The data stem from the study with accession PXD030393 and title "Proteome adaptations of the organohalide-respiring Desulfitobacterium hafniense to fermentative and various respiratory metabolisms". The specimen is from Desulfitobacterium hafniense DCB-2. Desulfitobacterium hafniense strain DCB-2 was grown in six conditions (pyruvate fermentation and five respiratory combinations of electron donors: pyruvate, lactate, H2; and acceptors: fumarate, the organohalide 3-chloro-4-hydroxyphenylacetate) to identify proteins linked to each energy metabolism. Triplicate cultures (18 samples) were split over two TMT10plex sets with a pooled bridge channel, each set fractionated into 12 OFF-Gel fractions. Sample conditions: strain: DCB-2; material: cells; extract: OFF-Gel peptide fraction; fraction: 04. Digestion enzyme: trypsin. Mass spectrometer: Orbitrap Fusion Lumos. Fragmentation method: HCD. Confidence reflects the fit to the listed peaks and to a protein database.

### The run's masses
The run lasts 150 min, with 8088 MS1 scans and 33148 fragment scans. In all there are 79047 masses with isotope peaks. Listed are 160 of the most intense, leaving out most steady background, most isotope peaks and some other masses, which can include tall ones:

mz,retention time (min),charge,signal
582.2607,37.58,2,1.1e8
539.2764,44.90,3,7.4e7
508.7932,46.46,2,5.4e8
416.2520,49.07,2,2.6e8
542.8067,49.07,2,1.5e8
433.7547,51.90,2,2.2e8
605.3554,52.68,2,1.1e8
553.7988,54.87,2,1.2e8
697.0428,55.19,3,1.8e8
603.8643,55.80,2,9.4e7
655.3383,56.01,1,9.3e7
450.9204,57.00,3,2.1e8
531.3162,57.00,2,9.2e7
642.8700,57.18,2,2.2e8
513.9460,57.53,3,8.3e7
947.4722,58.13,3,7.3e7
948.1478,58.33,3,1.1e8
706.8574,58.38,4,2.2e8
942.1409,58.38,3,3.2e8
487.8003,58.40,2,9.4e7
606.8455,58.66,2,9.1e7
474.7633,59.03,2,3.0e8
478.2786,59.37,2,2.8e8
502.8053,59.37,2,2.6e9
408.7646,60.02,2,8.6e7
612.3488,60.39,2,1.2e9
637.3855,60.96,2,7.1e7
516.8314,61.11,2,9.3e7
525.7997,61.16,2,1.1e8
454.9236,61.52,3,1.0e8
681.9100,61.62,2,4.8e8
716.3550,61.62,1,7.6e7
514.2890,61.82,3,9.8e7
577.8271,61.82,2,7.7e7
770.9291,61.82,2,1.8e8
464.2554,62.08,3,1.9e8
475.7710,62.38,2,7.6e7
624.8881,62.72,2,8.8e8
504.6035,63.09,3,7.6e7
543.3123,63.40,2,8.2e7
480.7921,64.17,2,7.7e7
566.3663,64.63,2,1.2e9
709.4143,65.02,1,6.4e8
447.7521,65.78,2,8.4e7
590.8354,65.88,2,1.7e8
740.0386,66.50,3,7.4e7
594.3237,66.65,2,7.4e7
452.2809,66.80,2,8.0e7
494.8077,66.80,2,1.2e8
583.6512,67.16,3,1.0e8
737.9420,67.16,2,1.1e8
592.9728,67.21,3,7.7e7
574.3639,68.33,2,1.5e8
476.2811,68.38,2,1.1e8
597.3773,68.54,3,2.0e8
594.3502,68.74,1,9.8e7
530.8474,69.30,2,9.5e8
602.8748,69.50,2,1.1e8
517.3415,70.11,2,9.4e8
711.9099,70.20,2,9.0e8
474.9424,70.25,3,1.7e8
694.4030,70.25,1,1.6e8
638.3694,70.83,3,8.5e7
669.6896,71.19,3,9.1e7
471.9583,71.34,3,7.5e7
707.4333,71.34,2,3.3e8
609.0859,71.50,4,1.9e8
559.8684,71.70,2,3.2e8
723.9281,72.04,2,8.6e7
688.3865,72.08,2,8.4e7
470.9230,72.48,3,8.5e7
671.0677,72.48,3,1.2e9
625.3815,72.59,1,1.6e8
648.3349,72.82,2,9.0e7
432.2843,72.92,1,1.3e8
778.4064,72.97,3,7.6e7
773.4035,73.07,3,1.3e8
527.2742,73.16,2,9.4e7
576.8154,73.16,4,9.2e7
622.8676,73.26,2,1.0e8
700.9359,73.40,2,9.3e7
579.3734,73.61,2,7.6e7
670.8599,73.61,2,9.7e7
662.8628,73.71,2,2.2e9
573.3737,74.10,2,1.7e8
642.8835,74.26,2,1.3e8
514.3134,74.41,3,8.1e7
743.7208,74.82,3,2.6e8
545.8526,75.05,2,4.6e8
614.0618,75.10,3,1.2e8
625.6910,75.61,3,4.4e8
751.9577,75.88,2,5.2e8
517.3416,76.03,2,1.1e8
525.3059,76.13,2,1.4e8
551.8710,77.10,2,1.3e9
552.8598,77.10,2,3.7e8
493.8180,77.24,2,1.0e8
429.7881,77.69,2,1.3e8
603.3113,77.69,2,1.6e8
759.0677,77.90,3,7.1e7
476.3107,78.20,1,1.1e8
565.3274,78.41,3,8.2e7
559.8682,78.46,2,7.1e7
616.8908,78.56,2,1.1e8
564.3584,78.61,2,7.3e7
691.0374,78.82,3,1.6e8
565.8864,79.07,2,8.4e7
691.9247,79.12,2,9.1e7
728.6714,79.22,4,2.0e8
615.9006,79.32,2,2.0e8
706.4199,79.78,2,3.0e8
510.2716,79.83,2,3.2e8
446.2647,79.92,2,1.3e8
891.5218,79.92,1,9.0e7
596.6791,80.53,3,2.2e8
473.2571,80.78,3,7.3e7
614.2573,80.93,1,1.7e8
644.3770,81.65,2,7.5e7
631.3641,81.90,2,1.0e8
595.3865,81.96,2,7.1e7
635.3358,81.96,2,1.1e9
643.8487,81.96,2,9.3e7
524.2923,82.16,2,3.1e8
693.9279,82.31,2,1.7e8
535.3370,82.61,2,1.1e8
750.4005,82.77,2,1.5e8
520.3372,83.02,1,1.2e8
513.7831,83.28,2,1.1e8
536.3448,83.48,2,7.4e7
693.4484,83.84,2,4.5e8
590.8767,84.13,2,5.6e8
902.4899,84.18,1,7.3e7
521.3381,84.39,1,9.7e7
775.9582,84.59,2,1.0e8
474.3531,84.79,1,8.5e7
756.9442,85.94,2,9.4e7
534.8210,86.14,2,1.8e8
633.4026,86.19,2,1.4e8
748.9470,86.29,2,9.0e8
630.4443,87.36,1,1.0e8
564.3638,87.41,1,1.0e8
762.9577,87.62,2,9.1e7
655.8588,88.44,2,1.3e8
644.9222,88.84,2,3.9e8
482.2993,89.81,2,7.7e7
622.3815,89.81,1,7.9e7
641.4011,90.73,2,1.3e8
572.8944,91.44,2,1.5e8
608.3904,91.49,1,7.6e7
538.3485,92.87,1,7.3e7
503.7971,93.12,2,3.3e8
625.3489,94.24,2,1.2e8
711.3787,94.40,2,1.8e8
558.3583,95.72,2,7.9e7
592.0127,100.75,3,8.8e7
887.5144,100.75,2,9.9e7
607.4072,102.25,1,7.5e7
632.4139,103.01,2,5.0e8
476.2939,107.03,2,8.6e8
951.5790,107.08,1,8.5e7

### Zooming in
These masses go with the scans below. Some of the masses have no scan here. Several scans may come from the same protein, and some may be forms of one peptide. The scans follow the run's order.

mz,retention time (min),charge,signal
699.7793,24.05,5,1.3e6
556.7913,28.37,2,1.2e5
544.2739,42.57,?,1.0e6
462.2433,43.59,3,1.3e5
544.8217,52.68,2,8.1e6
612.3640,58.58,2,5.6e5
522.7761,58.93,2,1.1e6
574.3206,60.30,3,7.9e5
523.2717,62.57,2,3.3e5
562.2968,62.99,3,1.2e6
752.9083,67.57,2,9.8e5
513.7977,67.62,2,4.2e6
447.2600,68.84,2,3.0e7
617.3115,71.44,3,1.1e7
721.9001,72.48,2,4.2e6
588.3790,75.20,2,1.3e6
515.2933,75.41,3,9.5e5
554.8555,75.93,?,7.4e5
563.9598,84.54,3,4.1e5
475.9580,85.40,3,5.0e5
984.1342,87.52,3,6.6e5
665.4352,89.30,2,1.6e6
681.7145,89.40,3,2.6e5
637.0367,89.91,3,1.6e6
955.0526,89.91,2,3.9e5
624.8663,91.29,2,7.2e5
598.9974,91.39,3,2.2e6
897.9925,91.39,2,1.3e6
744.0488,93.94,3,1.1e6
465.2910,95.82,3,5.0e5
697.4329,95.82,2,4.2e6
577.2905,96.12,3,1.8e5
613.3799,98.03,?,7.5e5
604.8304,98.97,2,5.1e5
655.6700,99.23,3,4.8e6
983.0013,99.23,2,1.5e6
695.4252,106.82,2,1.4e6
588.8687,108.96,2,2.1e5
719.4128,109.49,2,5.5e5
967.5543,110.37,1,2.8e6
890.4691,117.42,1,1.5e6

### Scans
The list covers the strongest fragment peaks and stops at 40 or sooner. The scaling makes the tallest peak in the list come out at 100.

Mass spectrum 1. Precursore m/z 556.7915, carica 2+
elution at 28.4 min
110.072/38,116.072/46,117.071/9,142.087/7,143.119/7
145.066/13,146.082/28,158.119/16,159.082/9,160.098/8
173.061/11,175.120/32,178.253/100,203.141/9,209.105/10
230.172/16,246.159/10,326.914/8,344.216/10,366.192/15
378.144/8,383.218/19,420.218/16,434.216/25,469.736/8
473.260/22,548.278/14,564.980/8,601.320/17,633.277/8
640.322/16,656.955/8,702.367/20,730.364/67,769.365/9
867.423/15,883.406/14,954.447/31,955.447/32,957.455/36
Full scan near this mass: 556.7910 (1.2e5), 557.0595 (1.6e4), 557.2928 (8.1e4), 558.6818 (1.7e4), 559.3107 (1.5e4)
Annotated peaks:
175.120 → y1+
246.159 → y2+
383.218 → y3+
640.322 → y5+
769.365 → y6+
344.216 → b1+
473.260 → b2+
601.320 → b3+
730.364 → b4+
867.423 → b5+
434.216 → b5++
469.736 → b6++
366.192 → y3-NH3+
702.367 → a4+
548.278 → precursor-NH3++
209.105 → int HA
110.072 → imm(H)
230.172 → whole tag
Rank 1: (tmt)-NEQEHAR (99%)
Source protein: Rubrerythrin (Dhaf_2235, B8FSQ7)

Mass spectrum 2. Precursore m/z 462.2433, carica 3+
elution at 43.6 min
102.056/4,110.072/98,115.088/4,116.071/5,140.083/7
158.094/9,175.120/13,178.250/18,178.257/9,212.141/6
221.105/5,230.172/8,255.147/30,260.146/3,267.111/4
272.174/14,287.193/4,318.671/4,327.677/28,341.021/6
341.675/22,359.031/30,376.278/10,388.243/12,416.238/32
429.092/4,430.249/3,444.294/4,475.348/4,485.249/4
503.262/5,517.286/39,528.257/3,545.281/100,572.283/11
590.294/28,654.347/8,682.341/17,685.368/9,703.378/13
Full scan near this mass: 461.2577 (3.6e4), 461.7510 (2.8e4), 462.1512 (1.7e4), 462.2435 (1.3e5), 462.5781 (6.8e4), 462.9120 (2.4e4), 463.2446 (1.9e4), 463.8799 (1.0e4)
Annotated peaks: -
Rank 1: no peptide assigned

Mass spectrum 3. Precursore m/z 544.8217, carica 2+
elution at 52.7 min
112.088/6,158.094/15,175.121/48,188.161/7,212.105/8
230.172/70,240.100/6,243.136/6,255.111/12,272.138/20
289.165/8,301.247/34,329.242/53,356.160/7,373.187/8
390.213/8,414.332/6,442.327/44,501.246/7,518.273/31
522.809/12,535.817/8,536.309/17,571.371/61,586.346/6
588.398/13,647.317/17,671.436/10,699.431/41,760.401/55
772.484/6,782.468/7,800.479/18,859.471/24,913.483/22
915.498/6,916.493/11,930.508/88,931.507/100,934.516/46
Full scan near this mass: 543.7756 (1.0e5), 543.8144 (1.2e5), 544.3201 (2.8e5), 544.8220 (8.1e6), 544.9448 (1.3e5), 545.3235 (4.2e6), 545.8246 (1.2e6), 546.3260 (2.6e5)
Annotated peaks:
175.121 → y1+
289.165 → y2+
390.213 → y3+
518.273 → y4+
647.317 → y5+
760.401 → y6+
329.242 → b1+
442.327 → b2+
571.371 → b3+
699.431 → b4+
800.479 → b5+
158.094 → y1-NH3+
272.138 → y2-NH3+
373.187 → y3-NH3+
501.246 → y4-NH3+
782.468 → b5-H2O+
301.247 → a1+
414.332 → a2+
671.436 → a4+
772.484 → a5+
535.817 → precursor-H2O++
536.309 → precursor-NH3++
243.136 → int IE
112.088 → imm(R-NH3)
230.172 → whole tag
Rank 1: (tmt)-VIEQTNR (99%)
Source protein: ATP-dependent Clp protease proteolytic subunit 2 (clpP2, Q24S49)

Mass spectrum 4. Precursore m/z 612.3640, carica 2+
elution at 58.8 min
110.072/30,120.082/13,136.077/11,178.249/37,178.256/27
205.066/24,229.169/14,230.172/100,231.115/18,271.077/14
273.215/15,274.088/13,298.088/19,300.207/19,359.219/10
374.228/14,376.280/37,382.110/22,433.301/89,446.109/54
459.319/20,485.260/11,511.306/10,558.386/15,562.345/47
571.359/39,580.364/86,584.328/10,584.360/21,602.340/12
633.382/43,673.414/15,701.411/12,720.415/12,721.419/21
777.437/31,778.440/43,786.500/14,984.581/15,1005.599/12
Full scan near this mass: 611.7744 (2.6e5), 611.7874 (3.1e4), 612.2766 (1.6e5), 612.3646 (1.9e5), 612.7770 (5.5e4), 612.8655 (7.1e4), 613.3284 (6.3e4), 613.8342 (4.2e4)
Annotated peaks: -
Rank 1: no confident match

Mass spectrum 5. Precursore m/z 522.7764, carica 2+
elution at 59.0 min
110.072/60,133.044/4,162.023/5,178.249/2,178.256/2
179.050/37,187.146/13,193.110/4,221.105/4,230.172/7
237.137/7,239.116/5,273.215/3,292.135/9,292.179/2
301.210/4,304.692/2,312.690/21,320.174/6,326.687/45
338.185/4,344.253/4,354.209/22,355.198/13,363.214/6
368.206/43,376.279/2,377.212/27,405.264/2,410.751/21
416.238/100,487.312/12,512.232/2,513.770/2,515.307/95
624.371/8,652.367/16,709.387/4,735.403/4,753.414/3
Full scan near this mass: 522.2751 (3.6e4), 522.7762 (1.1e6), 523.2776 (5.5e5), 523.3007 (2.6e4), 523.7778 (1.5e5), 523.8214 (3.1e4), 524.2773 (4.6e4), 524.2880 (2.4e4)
Annotated peaks:
179.050 → y1+
292.135 → y2+
301.210 → b1+
416.238 → b2+
515.307 → b3+
652.367 → b4+
326.687 → b4++
753.414 → b5+
377.212 → b5++
512.232 → y4-H2O+
735.403 → b5-H2O+
368.206 → b5-H2O++
273.215 → a1+
487.312 → a3+
624.371 → a4+
513.770 → precursor-H2O++
221.105 → int HT-H2O
237.137 → int VH
239.116 → int HT
320.174 → int VHT-H2O
338.185 → int VHT
110.072 → imm(H)
133.044 → imm(C(cam))
230.172 → whole tag
Rank 1: (tmt)-ADVHTIC(cam) (99%)
Source protein: ATP-dependent Clp protease proteolytic subunit 2 (clpP2, Q24S49)

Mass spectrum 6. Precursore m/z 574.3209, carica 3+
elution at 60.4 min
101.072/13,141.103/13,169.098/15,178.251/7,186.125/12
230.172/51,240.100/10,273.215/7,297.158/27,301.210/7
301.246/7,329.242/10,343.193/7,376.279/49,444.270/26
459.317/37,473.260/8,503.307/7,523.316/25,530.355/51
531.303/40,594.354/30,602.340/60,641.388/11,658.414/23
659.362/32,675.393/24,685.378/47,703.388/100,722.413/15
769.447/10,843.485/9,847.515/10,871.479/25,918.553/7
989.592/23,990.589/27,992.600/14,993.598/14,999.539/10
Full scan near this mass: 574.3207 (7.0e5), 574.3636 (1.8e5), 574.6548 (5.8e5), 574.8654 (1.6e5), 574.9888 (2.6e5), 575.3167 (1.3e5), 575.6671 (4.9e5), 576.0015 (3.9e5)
Annotated peaks:
376.279 → y1+
523.316 → y2+
594.354 → y3+
722.413 → y4+
329.242 → b1+
444.270 → b2+
531.303 → b3+
602.340 → b4+
703.388 → b5+
871.479 → b7+
999.539 → b8+
459.317 → y2-CH4SO+
530.355 → y3-CH4SO+
658.414 → y4-CH4SO+
685.378 → b5-H2O+
301.246 → a1+
503.307 → a3+
675.393 → a5+
843.485 → a7+
141.103 → int PA-CO
169.098 → int PA
297.158 → int PAQ
101.072 → imm(Q)
230.172 → whole tag
Rank 1: (tmt)-VDSATPAQQAM(ox)K(tmt) (99%)
Source protein: Peptidase U32 (Dhaf_0229, B8G0M8)

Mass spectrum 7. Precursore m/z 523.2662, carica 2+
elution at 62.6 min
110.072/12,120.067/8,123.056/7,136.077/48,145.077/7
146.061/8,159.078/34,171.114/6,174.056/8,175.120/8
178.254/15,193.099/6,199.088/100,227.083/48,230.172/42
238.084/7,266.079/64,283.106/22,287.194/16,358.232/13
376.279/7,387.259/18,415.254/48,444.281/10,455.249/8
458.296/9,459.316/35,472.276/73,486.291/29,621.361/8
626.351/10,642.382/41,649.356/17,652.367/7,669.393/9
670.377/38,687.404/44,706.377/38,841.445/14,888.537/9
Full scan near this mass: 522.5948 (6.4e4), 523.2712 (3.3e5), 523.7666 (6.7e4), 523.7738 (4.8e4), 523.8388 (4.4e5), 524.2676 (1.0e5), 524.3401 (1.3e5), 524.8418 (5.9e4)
Annotated peaks:
120.067 → y1+
358.232 → b1+
415.254 → b2+
486.291 → b3+
649.356 → b4+
706.377 → b5+
159.078 → y2-H2O+
387.259 → a2+
458.296 → a3+
621.361 → a4+
136.077 → imm(Y)
230.172 → whole tag
Rank 1: (tmt)-QGAYGYGT (85%)
Source protein: Cell division ATP-binding protein FtsE (ftsE, B8FYY5)

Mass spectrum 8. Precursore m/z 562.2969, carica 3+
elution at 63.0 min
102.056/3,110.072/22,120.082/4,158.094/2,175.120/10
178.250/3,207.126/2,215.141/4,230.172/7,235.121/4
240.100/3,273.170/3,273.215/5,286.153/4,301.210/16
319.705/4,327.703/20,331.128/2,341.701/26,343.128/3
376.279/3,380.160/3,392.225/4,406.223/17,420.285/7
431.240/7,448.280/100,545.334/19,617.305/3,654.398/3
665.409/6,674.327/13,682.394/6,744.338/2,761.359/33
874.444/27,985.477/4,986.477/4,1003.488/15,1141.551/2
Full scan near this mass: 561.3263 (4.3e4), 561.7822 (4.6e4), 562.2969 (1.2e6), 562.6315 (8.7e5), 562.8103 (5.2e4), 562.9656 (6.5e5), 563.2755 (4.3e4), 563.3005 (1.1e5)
Annotated peaks:
175.120 → y1+
431.240 → y3+
617.305 → y5+
674.327 → y6+
761.359 → y7+
874.444 → y8+
1003.488 → y9+
301.210 → b1+
448.280 → b2+
545.334 → b3+
682.394 → b4+
341.701 → b4++
406.223 → b5++
158.094 → y1-NH3+
286.153 → y2-NH3+
744.338 → y7-NH3+
985.477 → y9-H2O+
273.215 → a1+
420.285 → a2+
654.398 → a4+
207.126 → int PH-CO
235.121 → int PH
331.128 → int SGGE
102.056 → imm(E)
110.072 → imm(H)
120.082 → imm(F)
230.172 → whole tag
986.477 → y9-H2O+ M+1
Rank 1: (tmt)-AFPHELSGGEQQR (99%)
Source protein: Cell division ATP-binding protein FtsE (ftsE, B8FYY5)

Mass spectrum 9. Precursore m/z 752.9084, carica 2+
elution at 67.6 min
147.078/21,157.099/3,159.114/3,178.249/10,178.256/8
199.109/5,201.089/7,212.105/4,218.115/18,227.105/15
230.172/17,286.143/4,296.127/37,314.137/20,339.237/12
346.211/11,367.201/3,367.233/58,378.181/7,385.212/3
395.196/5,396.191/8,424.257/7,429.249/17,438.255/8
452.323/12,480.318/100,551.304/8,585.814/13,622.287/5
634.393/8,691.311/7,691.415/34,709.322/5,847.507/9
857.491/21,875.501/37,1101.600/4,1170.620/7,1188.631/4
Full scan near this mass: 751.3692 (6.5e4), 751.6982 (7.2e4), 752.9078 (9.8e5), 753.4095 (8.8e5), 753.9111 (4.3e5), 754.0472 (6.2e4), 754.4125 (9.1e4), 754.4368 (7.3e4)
Annotated peaks:
147.078 → y1+
218.115 → y2+
367.233 → b1+
480.318 → b2+
634.393 → b4+
691.415 → b5+
875.501 → b7+
438.255 → b7++
1101.600 → b9+
551.304 → b9++
1188.631 → b10+
201.089 → y2-NH3+
857.491 → b7-H2O+
429.249 → b7-H2O++
1170.620 → b10-H2O+
585.814 → b10-H2O++
339.237 → a1+
452.323 → a2+
847.507 → a7+
199.109 → int PE-CO
212.105 → int PGG
227.105 → int PE
296.127 → int SPE-H2O
314.137 → int SPE
396.191 → int PGGPS
230.172 → whole tag
Rank 1: (tmt)-HIPGGPSPESVAQ (99%)
Source protein: Argininosuccinate lyase (argH, B8FWX3)

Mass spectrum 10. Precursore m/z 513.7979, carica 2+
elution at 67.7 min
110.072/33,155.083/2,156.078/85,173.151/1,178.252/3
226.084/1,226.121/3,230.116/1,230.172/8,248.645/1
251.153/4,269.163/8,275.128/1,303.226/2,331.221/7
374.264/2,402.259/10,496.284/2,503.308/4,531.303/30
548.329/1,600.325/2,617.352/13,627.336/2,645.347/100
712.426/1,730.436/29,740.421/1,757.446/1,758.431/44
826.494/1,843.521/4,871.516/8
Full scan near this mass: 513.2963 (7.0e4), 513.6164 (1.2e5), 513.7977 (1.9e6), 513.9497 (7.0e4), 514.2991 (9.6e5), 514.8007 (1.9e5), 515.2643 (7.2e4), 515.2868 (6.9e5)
Annotated peaks:
156.078 → y1+
269.163 → y2+
331.221 → b1+
402.259 → b2+
531.303 → b3+
645.347 → b4+
758.431 → b5+
871.516 → b6+
251.153 → y2-H2O+
627.336 → b4-H2O+
740.421 → b5-H2O+
303.226 → a1+
374.264 → a2+
503.308 → a3+
617.352 → a4+
730.436 → a5+
843.521 → a6+
110.072 → imm(H)
230.172 → whole tag
Rank 1: (tmt)-TAENLLH (99%)
Source protein: Rubrerythrin (Dhaf_2235, B8FSQ7)

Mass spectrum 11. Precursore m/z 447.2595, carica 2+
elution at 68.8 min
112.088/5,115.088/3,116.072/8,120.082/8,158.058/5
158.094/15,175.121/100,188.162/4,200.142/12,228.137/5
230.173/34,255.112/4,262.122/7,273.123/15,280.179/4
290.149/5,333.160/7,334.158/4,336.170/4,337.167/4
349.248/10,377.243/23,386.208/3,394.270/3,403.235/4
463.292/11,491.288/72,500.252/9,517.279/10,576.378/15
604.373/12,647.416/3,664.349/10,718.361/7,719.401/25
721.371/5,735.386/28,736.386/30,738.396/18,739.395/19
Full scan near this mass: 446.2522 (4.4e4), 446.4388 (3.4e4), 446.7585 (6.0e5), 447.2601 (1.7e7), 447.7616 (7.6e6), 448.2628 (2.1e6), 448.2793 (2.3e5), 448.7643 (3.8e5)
Annotated peaks: -
Rank 1: no reliable match

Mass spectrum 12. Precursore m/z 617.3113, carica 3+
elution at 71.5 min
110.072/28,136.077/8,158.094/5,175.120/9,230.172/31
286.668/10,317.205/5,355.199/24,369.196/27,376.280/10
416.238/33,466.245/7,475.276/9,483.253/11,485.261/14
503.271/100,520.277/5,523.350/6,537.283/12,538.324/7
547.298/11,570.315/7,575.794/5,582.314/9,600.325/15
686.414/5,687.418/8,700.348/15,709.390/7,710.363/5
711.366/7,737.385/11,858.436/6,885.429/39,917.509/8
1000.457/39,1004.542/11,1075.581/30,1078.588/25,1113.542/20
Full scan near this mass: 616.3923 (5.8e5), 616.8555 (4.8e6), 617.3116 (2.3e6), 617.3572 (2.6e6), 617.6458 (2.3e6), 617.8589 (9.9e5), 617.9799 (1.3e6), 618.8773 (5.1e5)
Annotated peaks:
175.120 → y1+
466.245 → y4+
537.283 → y5+
700.348 → y6+
885.429 → y8+
1000.457 → y9+
1113.542 → y10+
416.238 → b2+
503.271 → b3+
600.325 → b4+
737.385 → b5+
369.196 → b5++
483.253 → b7++
575.794 → b9++
158.094 → y1-NH3+
485.261 → b3-H2O+
582.314 → b4-H2O+
475.276 → a3+
709.390 → a5+
110.072 → imm(H)
136.077 → imm(Y)
230.172 → whole tag
Rank 1: (tmt)-ADSPHLDGQYASFGR (99%)
Source protein: Peptidyl-prolyl cis-trans isomerase (Dhaf_2997, B8FYU7)

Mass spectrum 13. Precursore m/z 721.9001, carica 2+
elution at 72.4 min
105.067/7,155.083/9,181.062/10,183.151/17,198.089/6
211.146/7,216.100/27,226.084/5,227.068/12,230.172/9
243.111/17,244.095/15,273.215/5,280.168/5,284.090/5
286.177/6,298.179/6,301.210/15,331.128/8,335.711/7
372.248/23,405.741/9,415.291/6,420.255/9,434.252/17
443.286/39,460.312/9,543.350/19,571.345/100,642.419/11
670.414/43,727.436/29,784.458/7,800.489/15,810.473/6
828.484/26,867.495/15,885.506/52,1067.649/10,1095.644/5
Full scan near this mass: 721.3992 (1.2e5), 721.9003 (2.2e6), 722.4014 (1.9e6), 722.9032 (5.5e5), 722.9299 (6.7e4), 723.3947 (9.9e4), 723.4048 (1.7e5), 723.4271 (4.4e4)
Annotated peaks:
301.210 → b1+
372.248 → b2+
443.286 → b3+
571.345 → b4+
670.414 → b5+
727.436 → b6+
828.484 → b7+
885.506 → b8+
1095.644 → b10+
243.111 → y2-H2O+
244.095 → y2-NH3+
331.128 → y3-NH3+
810.473 → b7-H2O+
867.495 → b8-H2O+
273.215 → a1+
415.291 → a3+
543.350 → a4+
642.419 → a5+
800.489 → a7+
1067.649 → a10+
155.083 → int GP
183.151 → int PL-CO
198.089 → int SQ-H2O
211.146 → int PL
216.100 → int SQ
280.168 → int PLS-H2O
298.179 → int PLS
230.172 → whole tag
Rank 1: (tmt)-AAAQVGTGPLSQN (99%)
Source protein: Ribonuclease PH (rph, B8FVJ2)

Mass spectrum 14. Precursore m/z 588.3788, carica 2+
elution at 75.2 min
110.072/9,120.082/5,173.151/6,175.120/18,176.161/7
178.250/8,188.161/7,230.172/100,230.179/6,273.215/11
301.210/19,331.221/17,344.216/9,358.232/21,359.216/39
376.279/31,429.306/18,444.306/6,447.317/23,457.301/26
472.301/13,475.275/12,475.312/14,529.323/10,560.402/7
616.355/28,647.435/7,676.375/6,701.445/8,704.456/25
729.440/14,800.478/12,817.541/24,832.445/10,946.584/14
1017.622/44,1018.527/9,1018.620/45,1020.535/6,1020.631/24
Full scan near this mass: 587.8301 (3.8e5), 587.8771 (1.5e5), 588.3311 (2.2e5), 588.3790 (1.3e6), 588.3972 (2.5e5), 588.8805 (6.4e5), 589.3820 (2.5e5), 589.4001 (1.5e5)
Annotated peaks:
376.279 → y1+
447.317 → y2+
560.402 → y3+
647.435 → y4+
704.456 → y5+
817.541 → y6+
359.216 → b1+
472.301 → b2+
529.323 → b3+
616.355 → b4+
729.440 → b5+
800.478 → b6+
429.306 → y2-H2O+
344.216 → y5-NH3++
331.221 → a1+
444.306 → a2+
701.445 → a5+
230.172 → whole tag
Rank 1: (tmt)-ELGSIAK(tmt) (99%)
Source protein: Peptidase U32 (Dhaf_0229, B8G0M8)

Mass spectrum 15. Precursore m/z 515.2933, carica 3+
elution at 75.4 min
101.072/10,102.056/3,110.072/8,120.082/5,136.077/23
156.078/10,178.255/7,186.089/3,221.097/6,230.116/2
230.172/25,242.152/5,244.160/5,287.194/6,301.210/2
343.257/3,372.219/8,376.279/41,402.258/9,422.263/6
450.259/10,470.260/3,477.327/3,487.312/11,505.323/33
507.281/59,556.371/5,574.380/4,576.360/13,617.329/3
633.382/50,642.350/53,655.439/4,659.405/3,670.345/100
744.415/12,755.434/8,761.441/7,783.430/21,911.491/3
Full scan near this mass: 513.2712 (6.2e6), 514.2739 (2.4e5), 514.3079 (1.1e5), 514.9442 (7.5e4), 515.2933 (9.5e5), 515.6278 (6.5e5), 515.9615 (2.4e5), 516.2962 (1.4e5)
Annotated peaks:
376.279 → y1+
505.323 → y2+
576.360 → y3+
633.382 → y4+
761.441 → y5+
287.194 → b1+
450.259 → b2+
507.281 → b3+
670.345 → b4+
783.430 → b5+
911.491 → b6+
487.312 → y2-H2O+
244.160 → y2-H2O++
744.415 → y5-NH3+
372.219 → y5-H2O++
422.263 → a2+
642.350 → a4+
755.434 → a5+
186.089 → int QG
242.152 → int LQ
101.072 → imm(Q)
102.056 → imm(E)
136.077 → imm(Y)
230.172 → whole tag
Rank 1: (tmt)-GYGYLQGAEK(tmt) (99%)
Source protein: Basic membrane lipoprotein (Dhaf_2259, B8FSS9)

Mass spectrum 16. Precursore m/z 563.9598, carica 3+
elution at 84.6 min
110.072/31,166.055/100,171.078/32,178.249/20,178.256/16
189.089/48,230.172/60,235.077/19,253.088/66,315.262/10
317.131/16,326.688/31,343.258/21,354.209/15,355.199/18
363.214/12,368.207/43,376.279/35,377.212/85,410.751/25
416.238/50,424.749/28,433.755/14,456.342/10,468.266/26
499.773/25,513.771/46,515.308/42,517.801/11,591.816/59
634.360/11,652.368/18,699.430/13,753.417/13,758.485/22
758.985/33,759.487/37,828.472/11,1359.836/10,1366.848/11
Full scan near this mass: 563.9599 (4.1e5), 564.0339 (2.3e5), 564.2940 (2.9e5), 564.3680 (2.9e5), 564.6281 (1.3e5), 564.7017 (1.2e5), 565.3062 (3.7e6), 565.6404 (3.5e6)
Compared with scan 5, this peptide measures about 645.32 Da heavier. Recurring here: scan 5's b2+, b3+, b4+, b4++, b5+ and b5++.
Annotated peaks:
166.055 → y1+
253.088 → y2+
416.238 → b2+
515.308 → b3+
652.368 → b4+
326.688 → b4++
753.417 → b5+
377.212 → b5++
433.755 → b6++
513.771 → b7++
591.816 → b9++
189.089 → y2-CH4SO+
235.077 → y2-H2O+
634.360 → b4-H2O+
368.207 → b5-H2O++
424.749 → b6-H2O++
317.131 → int C(cam)VG
110.072 → imm(H)
230.172 → whole tag
Rank 1: (tmt)-ADVHTIC(cam)VGLAASM(ox) (99%)
Source protein: ATP-dependent Clp protease proteolytic subunit 2 (clpP2, Q24S49)

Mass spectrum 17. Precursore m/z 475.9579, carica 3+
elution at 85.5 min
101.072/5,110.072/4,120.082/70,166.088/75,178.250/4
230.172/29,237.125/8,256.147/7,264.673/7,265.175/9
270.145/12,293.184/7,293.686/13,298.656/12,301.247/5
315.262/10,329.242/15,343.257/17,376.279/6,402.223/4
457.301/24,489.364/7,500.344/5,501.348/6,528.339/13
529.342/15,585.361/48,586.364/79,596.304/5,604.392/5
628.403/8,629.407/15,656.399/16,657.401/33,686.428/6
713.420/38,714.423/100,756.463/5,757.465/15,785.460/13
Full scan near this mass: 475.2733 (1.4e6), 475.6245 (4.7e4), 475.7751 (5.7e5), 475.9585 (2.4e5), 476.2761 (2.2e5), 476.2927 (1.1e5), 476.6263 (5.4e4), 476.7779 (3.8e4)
Annotated peaks:
376.279 → y1+
489.364 → y2+
604.392 → y3+
402.223 → b2+
270.145 → b3++
596.304 → b4+
298.656 → b4++
110.072 → imm(H)
230.172 → whole tag
Rank 1: (tmt)-N(deam)GHGLLDLK(tmt) (75%)
Source protein: Purine nucleoside phosphorylase (Dhaf_4051, B8FT45), if the peptide is right

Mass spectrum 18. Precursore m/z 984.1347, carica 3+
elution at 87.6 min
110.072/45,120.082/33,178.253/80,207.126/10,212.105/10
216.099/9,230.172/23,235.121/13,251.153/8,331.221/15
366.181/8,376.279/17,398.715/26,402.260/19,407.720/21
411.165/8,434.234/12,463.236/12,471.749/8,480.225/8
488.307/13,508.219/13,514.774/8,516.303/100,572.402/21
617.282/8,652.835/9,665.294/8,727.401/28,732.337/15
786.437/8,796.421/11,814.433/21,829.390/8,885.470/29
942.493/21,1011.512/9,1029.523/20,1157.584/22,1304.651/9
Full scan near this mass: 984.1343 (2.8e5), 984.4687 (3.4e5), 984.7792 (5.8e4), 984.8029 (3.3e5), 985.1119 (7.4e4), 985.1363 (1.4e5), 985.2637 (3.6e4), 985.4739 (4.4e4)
Annotated peaks:
732.337 → y6+
829.390 → y7+
331.221 → b1+
402.260 → b2+
516.303 → b3+
727.401 → b5+
814.433 → b6+
885.470 → b7+
942.493 → b8+
1029.523 → b9+
1157.584 → b10+
1304.651 → b11+
796.421 → b6-H2O+
1011.512 → b9-H2O+
488.307 → a3+
786.437 → a6+
207.126 → int PH-CO
212.105 → int NP
216.099 → int SQ
235.121 → int PH
251.153 → int HL
366.181 → int HLD
411.165 → int HADS
463.236 → int PHLD
110.072 → imm(H)
120.082 → imm(F)
230.172 → whole tag
Rank 1: (tmt)-TANPNSAGSQFFLM(ox)HADSPHLDGQY (90%); (tmt)-TANPNSAGSQFFLMH(ox)ADSPHLDGQY (5%)
Source protein: Peptidyl-prolyl cis-trans isomerase (Dhaf_2997, B8FYU7)

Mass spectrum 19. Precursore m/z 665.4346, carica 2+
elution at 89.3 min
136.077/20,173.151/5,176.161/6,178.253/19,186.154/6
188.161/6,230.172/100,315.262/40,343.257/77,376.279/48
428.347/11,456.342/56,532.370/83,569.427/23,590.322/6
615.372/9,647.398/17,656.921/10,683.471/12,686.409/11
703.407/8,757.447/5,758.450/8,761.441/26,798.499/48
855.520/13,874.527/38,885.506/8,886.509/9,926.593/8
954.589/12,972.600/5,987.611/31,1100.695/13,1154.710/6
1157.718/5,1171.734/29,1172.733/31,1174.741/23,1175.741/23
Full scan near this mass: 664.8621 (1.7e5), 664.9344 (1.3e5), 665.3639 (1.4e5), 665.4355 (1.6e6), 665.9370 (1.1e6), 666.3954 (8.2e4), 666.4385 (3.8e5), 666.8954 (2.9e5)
Annotated peaks:
376.279 → y1+
532.370 → y3+
647.398 → y4+
761.441 → y5+
874.527 → y6+
987.611 → y7+
343.257 → b1+
456.342 → b2+
569.427 → b3+
683.471 → b4+
798.499 → b5+
855.520 → b6+
954.589 → b7+
315.262 → a1+
428.347 → a2+
926.593 → a7+
656.921 → precursor-NH3++
230.172 → whole tag
Rank 1: (tmt)-LILNDGVK(tmt) (99%)
Source protein: FAD-dependent pyridine nucleotide-disulphide oxidoreductase (Dhaf_1505, B8FP32)

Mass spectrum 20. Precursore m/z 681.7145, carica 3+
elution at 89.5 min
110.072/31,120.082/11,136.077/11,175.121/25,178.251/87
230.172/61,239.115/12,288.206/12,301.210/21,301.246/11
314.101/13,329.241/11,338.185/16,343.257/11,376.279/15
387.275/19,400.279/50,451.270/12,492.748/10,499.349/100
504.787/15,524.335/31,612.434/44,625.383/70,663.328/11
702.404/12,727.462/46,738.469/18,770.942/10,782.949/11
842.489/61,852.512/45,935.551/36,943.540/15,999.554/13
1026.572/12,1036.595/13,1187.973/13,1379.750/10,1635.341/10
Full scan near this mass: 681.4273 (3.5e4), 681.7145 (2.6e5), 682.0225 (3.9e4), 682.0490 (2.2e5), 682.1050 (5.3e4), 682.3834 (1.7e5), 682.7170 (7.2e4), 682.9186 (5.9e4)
Annotated peaks:
175.121 → y1+
288.206 → y2+
387.275 → y3+
524.335 → y4+
625.383 → y5+
738.469 → y6+
852.512 → y7+
999.554 → y8+
301.210 → b1+
400.279 → b2+
499.349 → b3+
612.434 → b4+
727.462 → b5+
842.489 → b6+
943.540 → b7+
935.551 → y8-CH4SO+
1036.595 → y9-CH4SO+
1026.572 → b8-H2O+
239.115 → int TH
338.185 → int THV
451.270 → int ITHV
110.072 → imm(H)
230.172 → whole tag
Rank 1: (tmt)-AVVIDDTTM(ox)NITHVIR (99%)
Source protein: Glutamate--tRNA ligase (gltX, Q250Q8)

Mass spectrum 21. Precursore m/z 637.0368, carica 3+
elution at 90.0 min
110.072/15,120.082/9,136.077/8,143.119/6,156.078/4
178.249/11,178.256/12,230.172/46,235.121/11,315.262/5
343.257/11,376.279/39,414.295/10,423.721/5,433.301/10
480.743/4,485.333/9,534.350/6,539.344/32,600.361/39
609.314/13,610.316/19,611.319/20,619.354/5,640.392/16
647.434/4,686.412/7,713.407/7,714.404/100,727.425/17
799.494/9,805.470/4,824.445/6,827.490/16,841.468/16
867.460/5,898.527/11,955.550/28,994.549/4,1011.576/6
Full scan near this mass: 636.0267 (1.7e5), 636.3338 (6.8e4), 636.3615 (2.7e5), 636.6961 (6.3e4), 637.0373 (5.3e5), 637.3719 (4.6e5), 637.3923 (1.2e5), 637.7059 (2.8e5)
Annotated peaks:
376.279 → y1+
539.344 → y2+
640.392 → y3+
727.425 → y4+
841.468 → y5+
1011.576 → y7+
343.257 → b1+
414.295 → b2+
485.333 → b3+
600.361 → b4+
714.404 → b5+
827.490 → b6+
898.527 → b7+
955.550 → b8+
824.445 → y5-NH3+
994.549 → y7-NH3+
315.262 → a1+
686.412 → a5+
799.494 → a6+
136.077 → imm(Y)
230.172 → whole tag
Rank 1: (tmt)-IAADNIAGLNSTYK(tmt) (99%)
Source protein: FAD-dependent pyridine nucleotide-disulphide oxidoreductase (Dhaf_1505, B8FP32)

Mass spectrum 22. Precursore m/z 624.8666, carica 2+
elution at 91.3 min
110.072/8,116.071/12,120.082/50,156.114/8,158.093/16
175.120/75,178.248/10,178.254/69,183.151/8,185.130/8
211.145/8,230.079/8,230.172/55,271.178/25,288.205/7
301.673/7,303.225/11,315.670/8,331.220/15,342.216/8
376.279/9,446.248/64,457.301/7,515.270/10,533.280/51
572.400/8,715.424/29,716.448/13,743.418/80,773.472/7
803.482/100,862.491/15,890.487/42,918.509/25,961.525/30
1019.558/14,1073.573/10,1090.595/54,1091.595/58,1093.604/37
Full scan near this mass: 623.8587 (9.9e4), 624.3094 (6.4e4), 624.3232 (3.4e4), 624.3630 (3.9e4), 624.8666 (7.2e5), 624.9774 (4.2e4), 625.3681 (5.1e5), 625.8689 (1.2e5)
Annotated peaks:
175.120 → y1+
288.205 → y2+
716.448 → y6+
803.482 → y7+
918.509 → y8+
331.220 → b1+
446.248 → b2+
533.280 → b3+
743.418 → b5+
890.487 → b6+
961.525 → b7+
158.093 → y1-NH3+
271.178 → y2-NH3+
342.216 → y3-NH3+
515.270 → b3-H2O+
303.225 → a1+
715.424 → a5+
862.491 → a6+
183.151 → int PI-CO
185.130 → int AL
211.145 → int PI
120.082 → imm(F)
230.172 → whole tag
Rank 1: (tmt)-TDSPIFALR (99%)
Source protein: Major facilitator superfamily MFS_1 (Dhaf_3169, B8G1D9)

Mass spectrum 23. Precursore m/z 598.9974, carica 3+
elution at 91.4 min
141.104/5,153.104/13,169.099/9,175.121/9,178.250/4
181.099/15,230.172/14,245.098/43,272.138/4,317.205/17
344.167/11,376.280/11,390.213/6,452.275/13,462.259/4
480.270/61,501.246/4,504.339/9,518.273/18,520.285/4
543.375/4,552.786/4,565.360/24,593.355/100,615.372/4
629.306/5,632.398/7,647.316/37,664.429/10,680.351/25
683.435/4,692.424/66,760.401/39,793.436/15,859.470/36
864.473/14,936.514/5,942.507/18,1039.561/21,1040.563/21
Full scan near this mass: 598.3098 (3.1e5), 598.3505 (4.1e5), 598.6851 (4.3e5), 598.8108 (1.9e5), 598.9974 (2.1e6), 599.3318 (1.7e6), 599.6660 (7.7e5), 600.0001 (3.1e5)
Compared with scan 3, the neutral mass is about 706.34 Da heavier. Recurring here: scan 3's y1+, y3+, y4+, y5+ and y6+.
Annotated peaks:
175.121 → y1+
390.213 → y3+
518.273 → y4+
647.316 → y5+
760.401 → y6+
859.470 → y7+
317.205 → b1+
480.270 → b2+
593.355 → b3+
692.424 → b4+
936.514 → b6+
272.138 → y2-NH3+
501.246 → y4-NH3+
629.306 → y5-H2O+
942.507 → y8-CH4SO+
1039.561 → y9-CH4SO+
462.259 → b2-H2O+
452.275 → a2+
565.360 → a3+
664.429 → a4+
245.098 → int PM(ox)
344.167 → int VPM(ox)
230.172 → whole tag
1040.563 → y9-CH4SO+ M+1
Rank 1: (tmt)-SYLVPM(ox)VIEQTNR (99%)
Source protein: ATP-dependent Clp protease proteolytic subunit 2 (clpP2, Q24S49)

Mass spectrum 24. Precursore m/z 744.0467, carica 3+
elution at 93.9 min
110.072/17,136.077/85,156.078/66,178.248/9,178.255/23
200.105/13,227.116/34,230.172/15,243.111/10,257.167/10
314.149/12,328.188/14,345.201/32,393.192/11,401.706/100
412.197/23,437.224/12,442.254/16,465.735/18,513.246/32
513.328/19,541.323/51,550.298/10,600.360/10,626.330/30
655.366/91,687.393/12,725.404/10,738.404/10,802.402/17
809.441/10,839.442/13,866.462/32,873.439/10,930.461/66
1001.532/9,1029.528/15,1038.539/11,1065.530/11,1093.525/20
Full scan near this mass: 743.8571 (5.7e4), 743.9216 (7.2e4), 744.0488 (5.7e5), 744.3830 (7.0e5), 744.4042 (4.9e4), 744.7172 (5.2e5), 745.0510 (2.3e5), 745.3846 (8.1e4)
Annotated peaks:
156.078 → y1+
227.116 → y2+
412.197 → y4+
513.246 → y5+
626.330 → y6+
725.404 → y7+
839.442 → y8+
1038.539 → y10+
345.201 → b1+
442.254 → b2+
541.323 → b3+
655.366 → b4+
802.402 → b5+
873.439 → b6+
930.461 → b7+
1093.525 → b8+
738.404 → b5-CH4SO+
809.441 → b6-CH4SO+
866.462 → b7-CH4SO+
1029.528 → b8-CH4SO+
513.328 → a3+
1065.530 → a8+
200.105 → int AQ
243.111 → int QN
314.149 → int AQN
110.072 → imm(H)
136.077 → imm(Y)
230.172 → whole tag
Rank 1: (tmt)-DPVNM(ox)AGYVAQNVLTGQAH (99%)
Source protein: FAD-dependent pyridine nucleotide-disulphide oxidoreductase (Dhaf_1505, B8FP32)

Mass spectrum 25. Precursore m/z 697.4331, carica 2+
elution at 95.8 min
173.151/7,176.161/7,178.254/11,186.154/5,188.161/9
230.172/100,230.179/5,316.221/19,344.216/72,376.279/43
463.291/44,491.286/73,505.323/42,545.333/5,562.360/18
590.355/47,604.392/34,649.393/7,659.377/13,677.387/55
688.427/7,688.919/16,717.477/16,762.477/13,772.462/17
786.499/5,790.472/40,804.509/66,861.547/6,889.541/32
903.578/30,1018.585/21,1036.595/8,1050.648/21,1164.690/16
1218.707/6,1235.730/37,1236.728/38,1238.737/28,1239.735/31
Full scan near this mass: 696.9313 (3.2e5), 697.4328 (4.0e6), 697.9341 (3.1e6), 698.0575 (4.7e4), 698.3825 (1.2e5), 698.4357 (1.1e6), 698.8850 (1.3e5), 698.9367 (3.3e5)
Annotated peaks:
376.279 → y1+
505.323 → y2+
604.392 → y3+
717.477 → y4+
804.509 → y5+
903.578 → y6+
1050.648 → y7+
344.216 → b1+
491.286 → b2+
590.355 → b3+
677.387 → b4+
790.472 → b5+
889.541 → b6+
1018.585 → b7+
786.499 → y5-H2O+
659.377 → b4-H2O+
772.462 → b5-H2O+
316.221 → a1+
463.291 → a2+
562.360 → a3+
649.393 → a4+
762.477 → a5+
861.547 → a6+
688.427 → precursor-H2O++
688.919 → precursor-NH3++
230.172 → whole tag
Rank 1: (tmt)-NFVSLVEK(tmt) (99%)
Source protein: Peptidyl-prolyl cis-trans isomerase (Dhaf_2997, B8FYU7)

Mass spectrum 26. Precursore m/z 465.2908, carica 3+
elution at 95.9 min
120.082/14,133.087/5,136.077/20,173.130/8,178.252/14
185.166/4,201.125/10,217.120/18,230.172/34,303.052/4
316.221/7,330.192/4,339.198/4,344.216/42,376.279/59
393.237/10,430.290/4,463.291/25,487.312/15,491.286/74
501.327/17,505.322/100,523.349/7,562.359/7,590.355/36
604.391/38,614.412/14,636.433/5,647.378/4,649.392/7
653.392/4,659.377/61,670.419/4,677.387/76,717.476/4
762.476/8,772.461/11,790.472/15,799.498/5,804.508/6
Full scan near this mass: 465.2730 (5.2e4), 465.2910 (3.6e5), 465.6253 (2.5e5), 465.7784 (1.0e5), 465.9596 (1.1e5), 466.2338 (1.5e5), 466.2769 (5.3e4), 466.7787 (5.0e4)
Same neutral mass as scan 25, at another charge and at about the same time. The peaks in common include that scan's b3+, b4+, b5+, y1+, y2+, y3+, y4+ and y5+.
Annotated peaks:
376.279 → y1+
505.322 → y2+
604.391 → y3+
717.476 → y4+
804.508 → y5+
344.216 → b1+
491.286 → b2+
590.355 → b3+
677.387 → b4+
790.472 → b5+
487.312 → y2-H2O+
659.377 → b4-H2O+
772.461 → b5-H2O+
316.221 → a1+
463.291 → a2+
562.359 → a3+
649.392 → a4+
762.476 → a5+
173.130 → int SL-CO
201.125 → int SL
120.082 → imm(F)
230.172 → whole tag
Rank 1: (tmt)-NFVSLVEK(tmt) (99%)
Source protein: Peptidyl-prolyl cis-trans isomerase (Dhaf_2997, B8FYU7)

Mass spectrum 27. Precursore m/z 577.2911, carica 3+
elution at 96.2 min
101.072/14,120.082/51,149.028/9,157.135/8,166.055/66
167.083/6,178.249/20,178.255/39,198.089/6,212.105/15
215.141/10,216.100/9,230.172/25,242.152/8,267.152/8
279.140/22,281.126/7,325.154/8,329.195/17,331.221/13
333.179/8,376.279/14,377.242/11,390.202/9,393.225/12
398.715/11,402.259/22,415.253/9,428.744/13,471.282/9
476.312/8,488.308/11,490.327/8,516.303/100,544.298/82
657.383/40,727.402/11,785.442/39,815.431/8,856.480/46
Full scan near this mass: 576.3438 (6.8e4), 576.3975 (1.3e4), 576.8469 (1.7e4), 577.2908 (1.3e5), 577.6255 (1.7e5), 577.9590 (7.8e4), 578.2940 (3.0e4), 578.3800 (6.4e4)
Against scan 18, this peptide measures about 1220.53 Da lighter. The peaks in common include scan 18's b1+, b2+, b3+ and b5+.
Annotated peaks:
166.055 → y1+
279.140 → y2+
331.221 → b1+
402.259 → b2+
516.303 → b3+
727.402 → b5+
215.141 → y2-CH4SO+
488.308 → a3+
198.089 → int SAG-H2O
216.100 → int SAG
101.072 → imm(Q)
120.082 → imm(F)
230.172 → whole tag
Rank 1: (tmt)-TANPNSAGSQFFLM(ox) (80%)
Source protein: Peptidyl-prolyl cis-trans isomerase (Dhaf_2997, B8FYU7), if the peptide is right

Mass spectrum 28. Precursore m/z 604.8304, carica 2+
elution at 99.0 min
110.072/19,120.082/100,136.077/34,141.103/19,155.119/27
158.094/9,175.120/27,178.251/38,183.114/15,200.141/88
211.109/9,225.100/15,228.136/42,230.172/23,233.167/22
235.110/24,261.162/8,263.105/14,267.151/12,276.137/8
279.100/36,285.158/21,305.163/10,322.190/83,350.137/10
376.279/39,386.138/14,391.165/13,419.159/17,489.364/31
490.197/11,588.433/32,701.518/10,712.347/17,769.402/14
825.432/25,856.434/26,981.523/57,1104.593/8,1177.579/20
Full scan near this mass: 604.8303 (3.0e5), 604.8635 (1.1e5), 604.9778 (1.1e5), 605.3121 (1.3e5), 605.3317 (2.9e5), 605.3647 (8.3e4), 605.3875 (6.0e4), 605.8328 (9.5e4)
Annotated peaks:
175.120 → y1+
322.190 → y2+
712.347 → y5+
825.432 → y6+
981.523 → y8+
228.136 → b2+
285.158 → b3+
158.094 → y1-NH3+
305.163 → y2-NH3+
211.109 → b2-NH3+
200.141 → a2+
233.167 → int IF-CO
235.110 → int DF-CO
261.162 → int IF
263.105 → int DF
276.137 → int FQ
391.165 → int FQD
120.082 → imm(F)
Rank 1: NIGVIFQDFR (99%)
Source protein: Cell division ATP-binding protein FtsE (ftsE, B8FYY5)

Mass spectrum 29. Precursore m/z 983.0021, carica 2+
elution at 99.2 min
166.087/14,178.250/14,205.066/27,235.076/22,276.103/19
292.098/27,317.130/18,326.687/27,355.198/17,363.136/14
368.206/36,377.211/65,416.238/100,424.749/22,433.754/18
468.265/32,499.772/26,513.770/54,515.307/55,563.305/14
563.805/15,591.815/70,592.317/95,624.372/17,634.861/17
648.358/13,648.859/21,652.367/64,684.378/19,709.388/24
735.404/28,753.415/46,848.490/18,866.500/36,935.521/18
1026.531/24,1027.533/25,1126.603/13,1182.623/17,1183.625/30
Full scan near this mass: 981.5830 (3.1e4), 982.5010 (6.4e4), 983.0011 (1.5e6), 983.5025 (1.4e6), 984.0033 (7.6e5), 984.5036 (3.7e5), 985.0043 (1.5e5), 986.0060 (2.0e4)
Against scan 16, this peptide measures about 275.13 Da heavier. Shared peaks include scan 16's b2+, b3+, b4+, b5+ and b9++.
Annotated peaks:
166.087 → y1+
416.238 → b2+
515.307 → b3+
652.367 → b4+
753.415 → b5+
866.500 → b6+
1026.531 → b7+
563.305 → b8++
1182.623 → b9+
591.815 → b9++
648.358 → b10++
735.404 → b5-H2O+
848.490 → b6-H2O+
624.372 → a4+
205.066 → int M(ox)G
235.076 → int SM(ox)
276.103 → int M(ox)GA
292.098 → int SM(ox)G
317.130 → int C(cam)VG
363.136 → int ASM(ox)G
563.805 → b8++ M+1
592.317 → b9++ M+1
1027.533 → b7+ M+1
Rank 1: (tmt)-ADVHTIC(cam)VGLAASM(ox)GAF (99%)
Source protein: ATP-dependent Clp protease proteolytic subunit 2 (clpP2, Q24S49)

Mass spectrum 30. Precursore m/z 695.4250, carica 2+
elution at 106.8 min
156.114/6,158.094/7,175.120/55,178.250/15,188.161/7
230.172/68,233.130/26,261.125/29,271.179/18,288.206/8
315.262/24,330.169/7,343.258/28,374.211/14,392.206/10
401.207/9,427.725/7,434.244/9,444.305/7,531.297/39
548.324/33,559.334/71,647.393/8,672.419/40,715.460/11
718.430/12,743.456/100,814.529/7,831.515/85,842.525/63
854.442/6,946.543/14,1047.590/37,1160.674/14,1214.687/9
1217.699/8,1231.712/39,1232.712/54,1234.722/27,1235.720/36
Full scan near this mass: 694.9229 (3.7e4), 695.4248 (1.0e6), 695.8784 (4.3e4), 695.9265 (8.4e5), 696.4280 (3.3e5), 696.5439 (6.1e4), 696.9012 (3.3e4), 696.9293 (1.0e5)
Annotated peaks:
175.120 → y1+
288.206 → y2+
548.324 → y4+
647.393 → y5+
718.430 → y6+
831.515 → y7+
946.543 → y8+
1047.590 → y9+
343.258 → b1+
444.305 → b2+
559.334 → b3+
672.419 → b4+
743.456 → b5+
842.525 → b6+
158.094 → y1-NH3+
271.179 → y2-NH3+
434.244 → y3-NH3+
531.297 → y4-NH3+
315.262 → a1+
715.460 → a5+
814.529 → a6+
233.130 → int PY-CO
261.125 → int PY
330.169 → int TDL
374.211 → int PYL
401.207 → int TDLA
230.172 → whole tag
Rank 1: (tmt)-LTDLAVPYLR (99%)
Source protein: Glutamate--tRNA ligase (gltX, Q250Q8)

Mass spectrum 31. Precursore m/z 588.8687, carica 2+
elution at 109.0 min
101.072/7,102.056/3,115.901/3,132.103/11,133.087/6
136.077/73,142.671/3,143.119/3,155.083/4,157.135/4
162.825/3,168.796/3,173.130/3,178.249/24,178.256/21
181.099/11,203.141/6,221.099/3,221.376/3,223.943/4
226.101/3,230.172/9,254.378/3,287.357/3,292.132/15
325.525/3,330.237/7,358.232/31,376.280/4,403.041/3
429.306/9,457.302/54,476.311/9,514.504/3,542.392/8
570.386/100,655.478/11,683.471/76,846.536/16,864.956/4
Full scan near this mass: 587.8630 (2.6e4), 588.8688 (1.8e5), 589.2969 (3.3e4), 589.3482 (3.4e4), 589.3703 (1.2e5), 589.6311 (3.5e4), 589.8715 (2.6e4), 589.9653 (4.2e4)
Annotated peaks:
132.103 → y1+
203.141 → y2+
358.232 → b1+
457.302 → b2+
570.386 → b3+
683.471 → b4+
846.536 → b5+
330.237 → a1+
429.306 → a2+
542.392 → a3+
655.478 → a4+
292.132 → int YQ
101.072 → imm(Q)
136.077 → imm(Y)
230.172 → whole tag
Rank 1: (tmt)-QVLIYQAL (99%)
Source protein: Glutamate--tRNA ligase (gltX, Q250Q8)

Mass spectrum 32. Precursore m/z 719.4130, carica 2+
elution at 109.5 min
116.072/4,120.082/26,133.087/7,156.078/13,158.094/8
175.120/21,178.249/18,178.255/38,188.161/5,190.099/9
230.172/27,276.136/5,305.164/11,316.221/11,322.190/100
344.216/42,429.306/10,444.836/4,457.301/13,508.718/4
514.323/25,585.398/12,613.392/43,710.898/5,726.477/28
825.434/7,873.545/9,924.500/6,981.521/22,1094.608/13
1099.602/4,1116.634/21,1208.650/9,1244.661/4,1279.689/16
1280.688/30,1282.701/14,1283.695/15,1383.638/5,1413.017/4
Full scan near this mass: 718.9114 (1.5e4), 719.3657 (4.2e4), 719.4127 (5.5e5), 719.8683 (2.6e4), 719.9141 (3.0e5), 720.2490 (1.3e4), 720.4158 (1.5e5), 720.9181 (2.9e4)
Against scan 28, this peptide measures about 229.17 Da heavier. The peaks in common include that scan's y1+, y2+, y6+ and y8+. Moved by the same mass: that scan's b2+ to 457.301, b3+ to 514.323.
Annotated peaks:
175.120 → y1+
322.190 → y2+
825.434 → y6+
924.500 → y7+
981.521 → y8+
1094.608 → y9+
344.216 → b1+
457.301 → b2+
514.323 → b3+
613.392 → b4+
726.477 → b5+
873.545 → b6+
1116.634 → b8+
158.094 → y1-NH3+
305.164 → y2-NH3+
1099.602 → b8-NH3+
316.221 → a1+
429.306 → a2+
585.398 → a4+
710.898 → precursor-NH3++
276.136 → int FQ
120.082 → imm(F)
230.172 → whole tag
Rank 1: (tmt)-NIGVIFQDFR (99%)
Source protein: Cell division ATP-binding protein FtsE (ftsE, B8FYY5)

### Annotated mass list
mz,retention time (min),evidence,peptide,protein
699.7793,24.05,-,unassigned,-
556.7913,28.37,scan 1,(tmt)-NEQEHAR,Rubrerythrin (B8FSQ7)
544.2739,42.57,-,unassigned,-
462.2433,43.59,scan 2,unassigned,-
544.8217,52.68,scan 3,(tmt)-VIEQTNR,clpP2
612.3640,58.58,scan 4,unassigned,-
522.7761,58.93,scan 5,(tmt)-ADVHTIC(cam),clpP2
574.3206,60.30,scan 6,(tmt)-VDSATPAQQAM(ox)K(tmt),Peptidase U32 (B8G0M8)
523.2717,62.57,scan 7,(tmt)-QGAYGYGT,ftsE
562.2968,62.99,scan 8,(tmt)-AFPHELSGGEQQR,ftsE
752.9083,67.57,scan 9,(tmt)-HIPGGPSPESVAQ,argH
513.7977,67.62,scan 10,(tmt)-TAENLLH,Rubrerythrin (B8FSQ7)
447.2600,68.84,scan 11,unassigned,-
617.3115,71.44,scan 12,(tmt)-ADSPHLDGQYASFGR,Peptidyl-prolyl cis-trans isomerase (B8FYU7)
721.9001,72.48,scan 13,(tmt)-AAAQVGTGPLSQN,rph
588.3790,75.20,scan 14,(tmt)-ELGSIAK(tmt),Peptidase U32 (B8G0M8)
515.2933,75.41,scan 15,(tmt)-GYGYLQGAEK(tmt),Basic membrane lipoprotein (B8FSS9)
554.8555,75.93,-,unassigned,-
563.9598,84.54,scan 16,(tmt)-ADVHTIC(cam)VGLAASM(ox),clpP2
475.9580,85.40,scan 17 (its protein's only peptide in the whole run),(tmt)-N(deam)GHGLLDLK(tmt) (uncertain),"Purine nucleoside phosphorylase (B8FT45), if the peptide is right (rests on one peptide)"
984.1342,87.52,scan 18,(tmt)-TANPNSAGSQFFLM(ox)HADSPHLDGQY (site uncertain),Peptidyl-prolyl cis-trans isomerase (B8FYU7)
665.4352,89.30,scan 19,(tmt)-LILNDGVK(tmt),FAD-dependent pyridine nucleotide-disulphide oxidoreductase (B8FP32)
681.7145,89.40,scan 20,(tmt)-AVVIDDTTM(ox)NITHVIR,gltX
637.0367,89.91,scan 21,(tmt)-IAADNIAGLNSTYK(tmt),FAD-dependent pyridine nucleotide-disulphide oxidoreductase (B8FP32)
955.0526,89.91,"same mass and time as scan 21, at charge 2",(tmt)-IAADNIAGLNSTYK(tmt),FAD-dependent pyridine nucleotide-disulphide oxidoreductase (B8FP32)
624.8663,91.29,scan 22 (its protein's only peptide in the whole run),(tmt)-TDSPIFALR,Major facilitator superfamily MFS_1 (B8G1D9) (rests on one peptide)
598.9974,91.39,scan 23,(tmt)-SYLVPM(ox)VIEQTNR,clpP2
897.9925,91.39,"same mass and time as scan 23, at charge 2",(tmt)-SYLVPM(ox)VIEQTNR,clpP2
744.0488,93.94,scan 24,(tmt)-DPVNM(ox)AGYVAQNVLTGQAH,FAD-dependent pyridine nucleotide-disulphide oxidoreductase (B8FP32)
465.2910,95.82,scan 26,(tmt)-NFVSLVEK(tmt),Peptidyl-prolyl cis-trans isomerase (B8FYU7)
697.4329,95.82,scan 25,(tmt)-NFVSLVEK(tmt),Peptidyl-prolyl cis-trans isomerase (B8FYU7)
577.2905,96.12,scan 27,(tmt)-TANPNSAGSQFFLM(ox) (uncertain),"Peptidyl-prolyl cis-trans isomerase (B8FYU7), if the peptide is right"
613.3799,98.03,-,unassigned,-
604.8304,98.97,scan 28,NIGVIFQDFR,ftsE
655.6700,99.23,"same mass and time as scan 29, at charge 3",(tmt)-ADVHTIC(cam)VGLAASM(ox)GAF,clpP2
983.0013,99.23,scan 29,(tmt)-ADVHTIC(cam)VGLAASM(ox)GAF,clpP2
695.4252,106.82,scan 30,(tmt)-LTDLAVPYLR,gltX
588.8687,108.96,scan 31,(tmt)-QVLIYQAL,gltX
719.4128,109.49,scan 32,(tmt)-NIGVIFQDFR,ftsE
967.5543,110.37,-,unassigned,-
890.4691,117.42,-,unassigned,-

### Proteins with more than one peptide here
- Scans 1 and 10: 2 peptides of Rubrerythrin (Dhaf_2235, B8FSQ7). These scans cover residues 266-272 and 284-290 of its 392 residues.
- Scans 3, 5, 16, 23 and 29: 5 peptides of ATP-dependent Clp protease proteolytic subunit 2 (clpP2, Q24S49). These scans cover residues 2-14 and 87-103 of its 202 residues.
- Scans 6 and 14: 2 peptides of Peptidase U32 (Dhaf_0229, B8G0M8). These scans cover residues 455-466 and 798-804 of its 872 residues.
- Scans 7, 8, 28 and 32: 3 peptides of Cell division ATP-binding protein FtsE (ftsE, B8FYY5). These scans cover residues 80-89, 133-145 and 221-228 of its 228 residues.
- Scans 12, 18, 25 and 26: 3 peptides of Peptidyl-prolyl cis-trans isomerase (Dhaf_2997, B8FYU7). These scans cover residues 38-45 and 104-133 of its 169 residues. Scan 27 may belong here too.
- Scans 19, 21 and 24: 3 peptides of FAD-dependent pyridine nucleotide-disulphide oxidoreductase (Dhaf_1505, B8FP32). These scans cover residues 209-216, 311-324 and 435-453 of its 581 residues.
- Scans 20, 30 and 31: 3 peptides of Glutamate--tRNA ligase (gltX, Q250Q8). These scans cover residues 196-211, 222-229 and 332-341 of its 488 residues.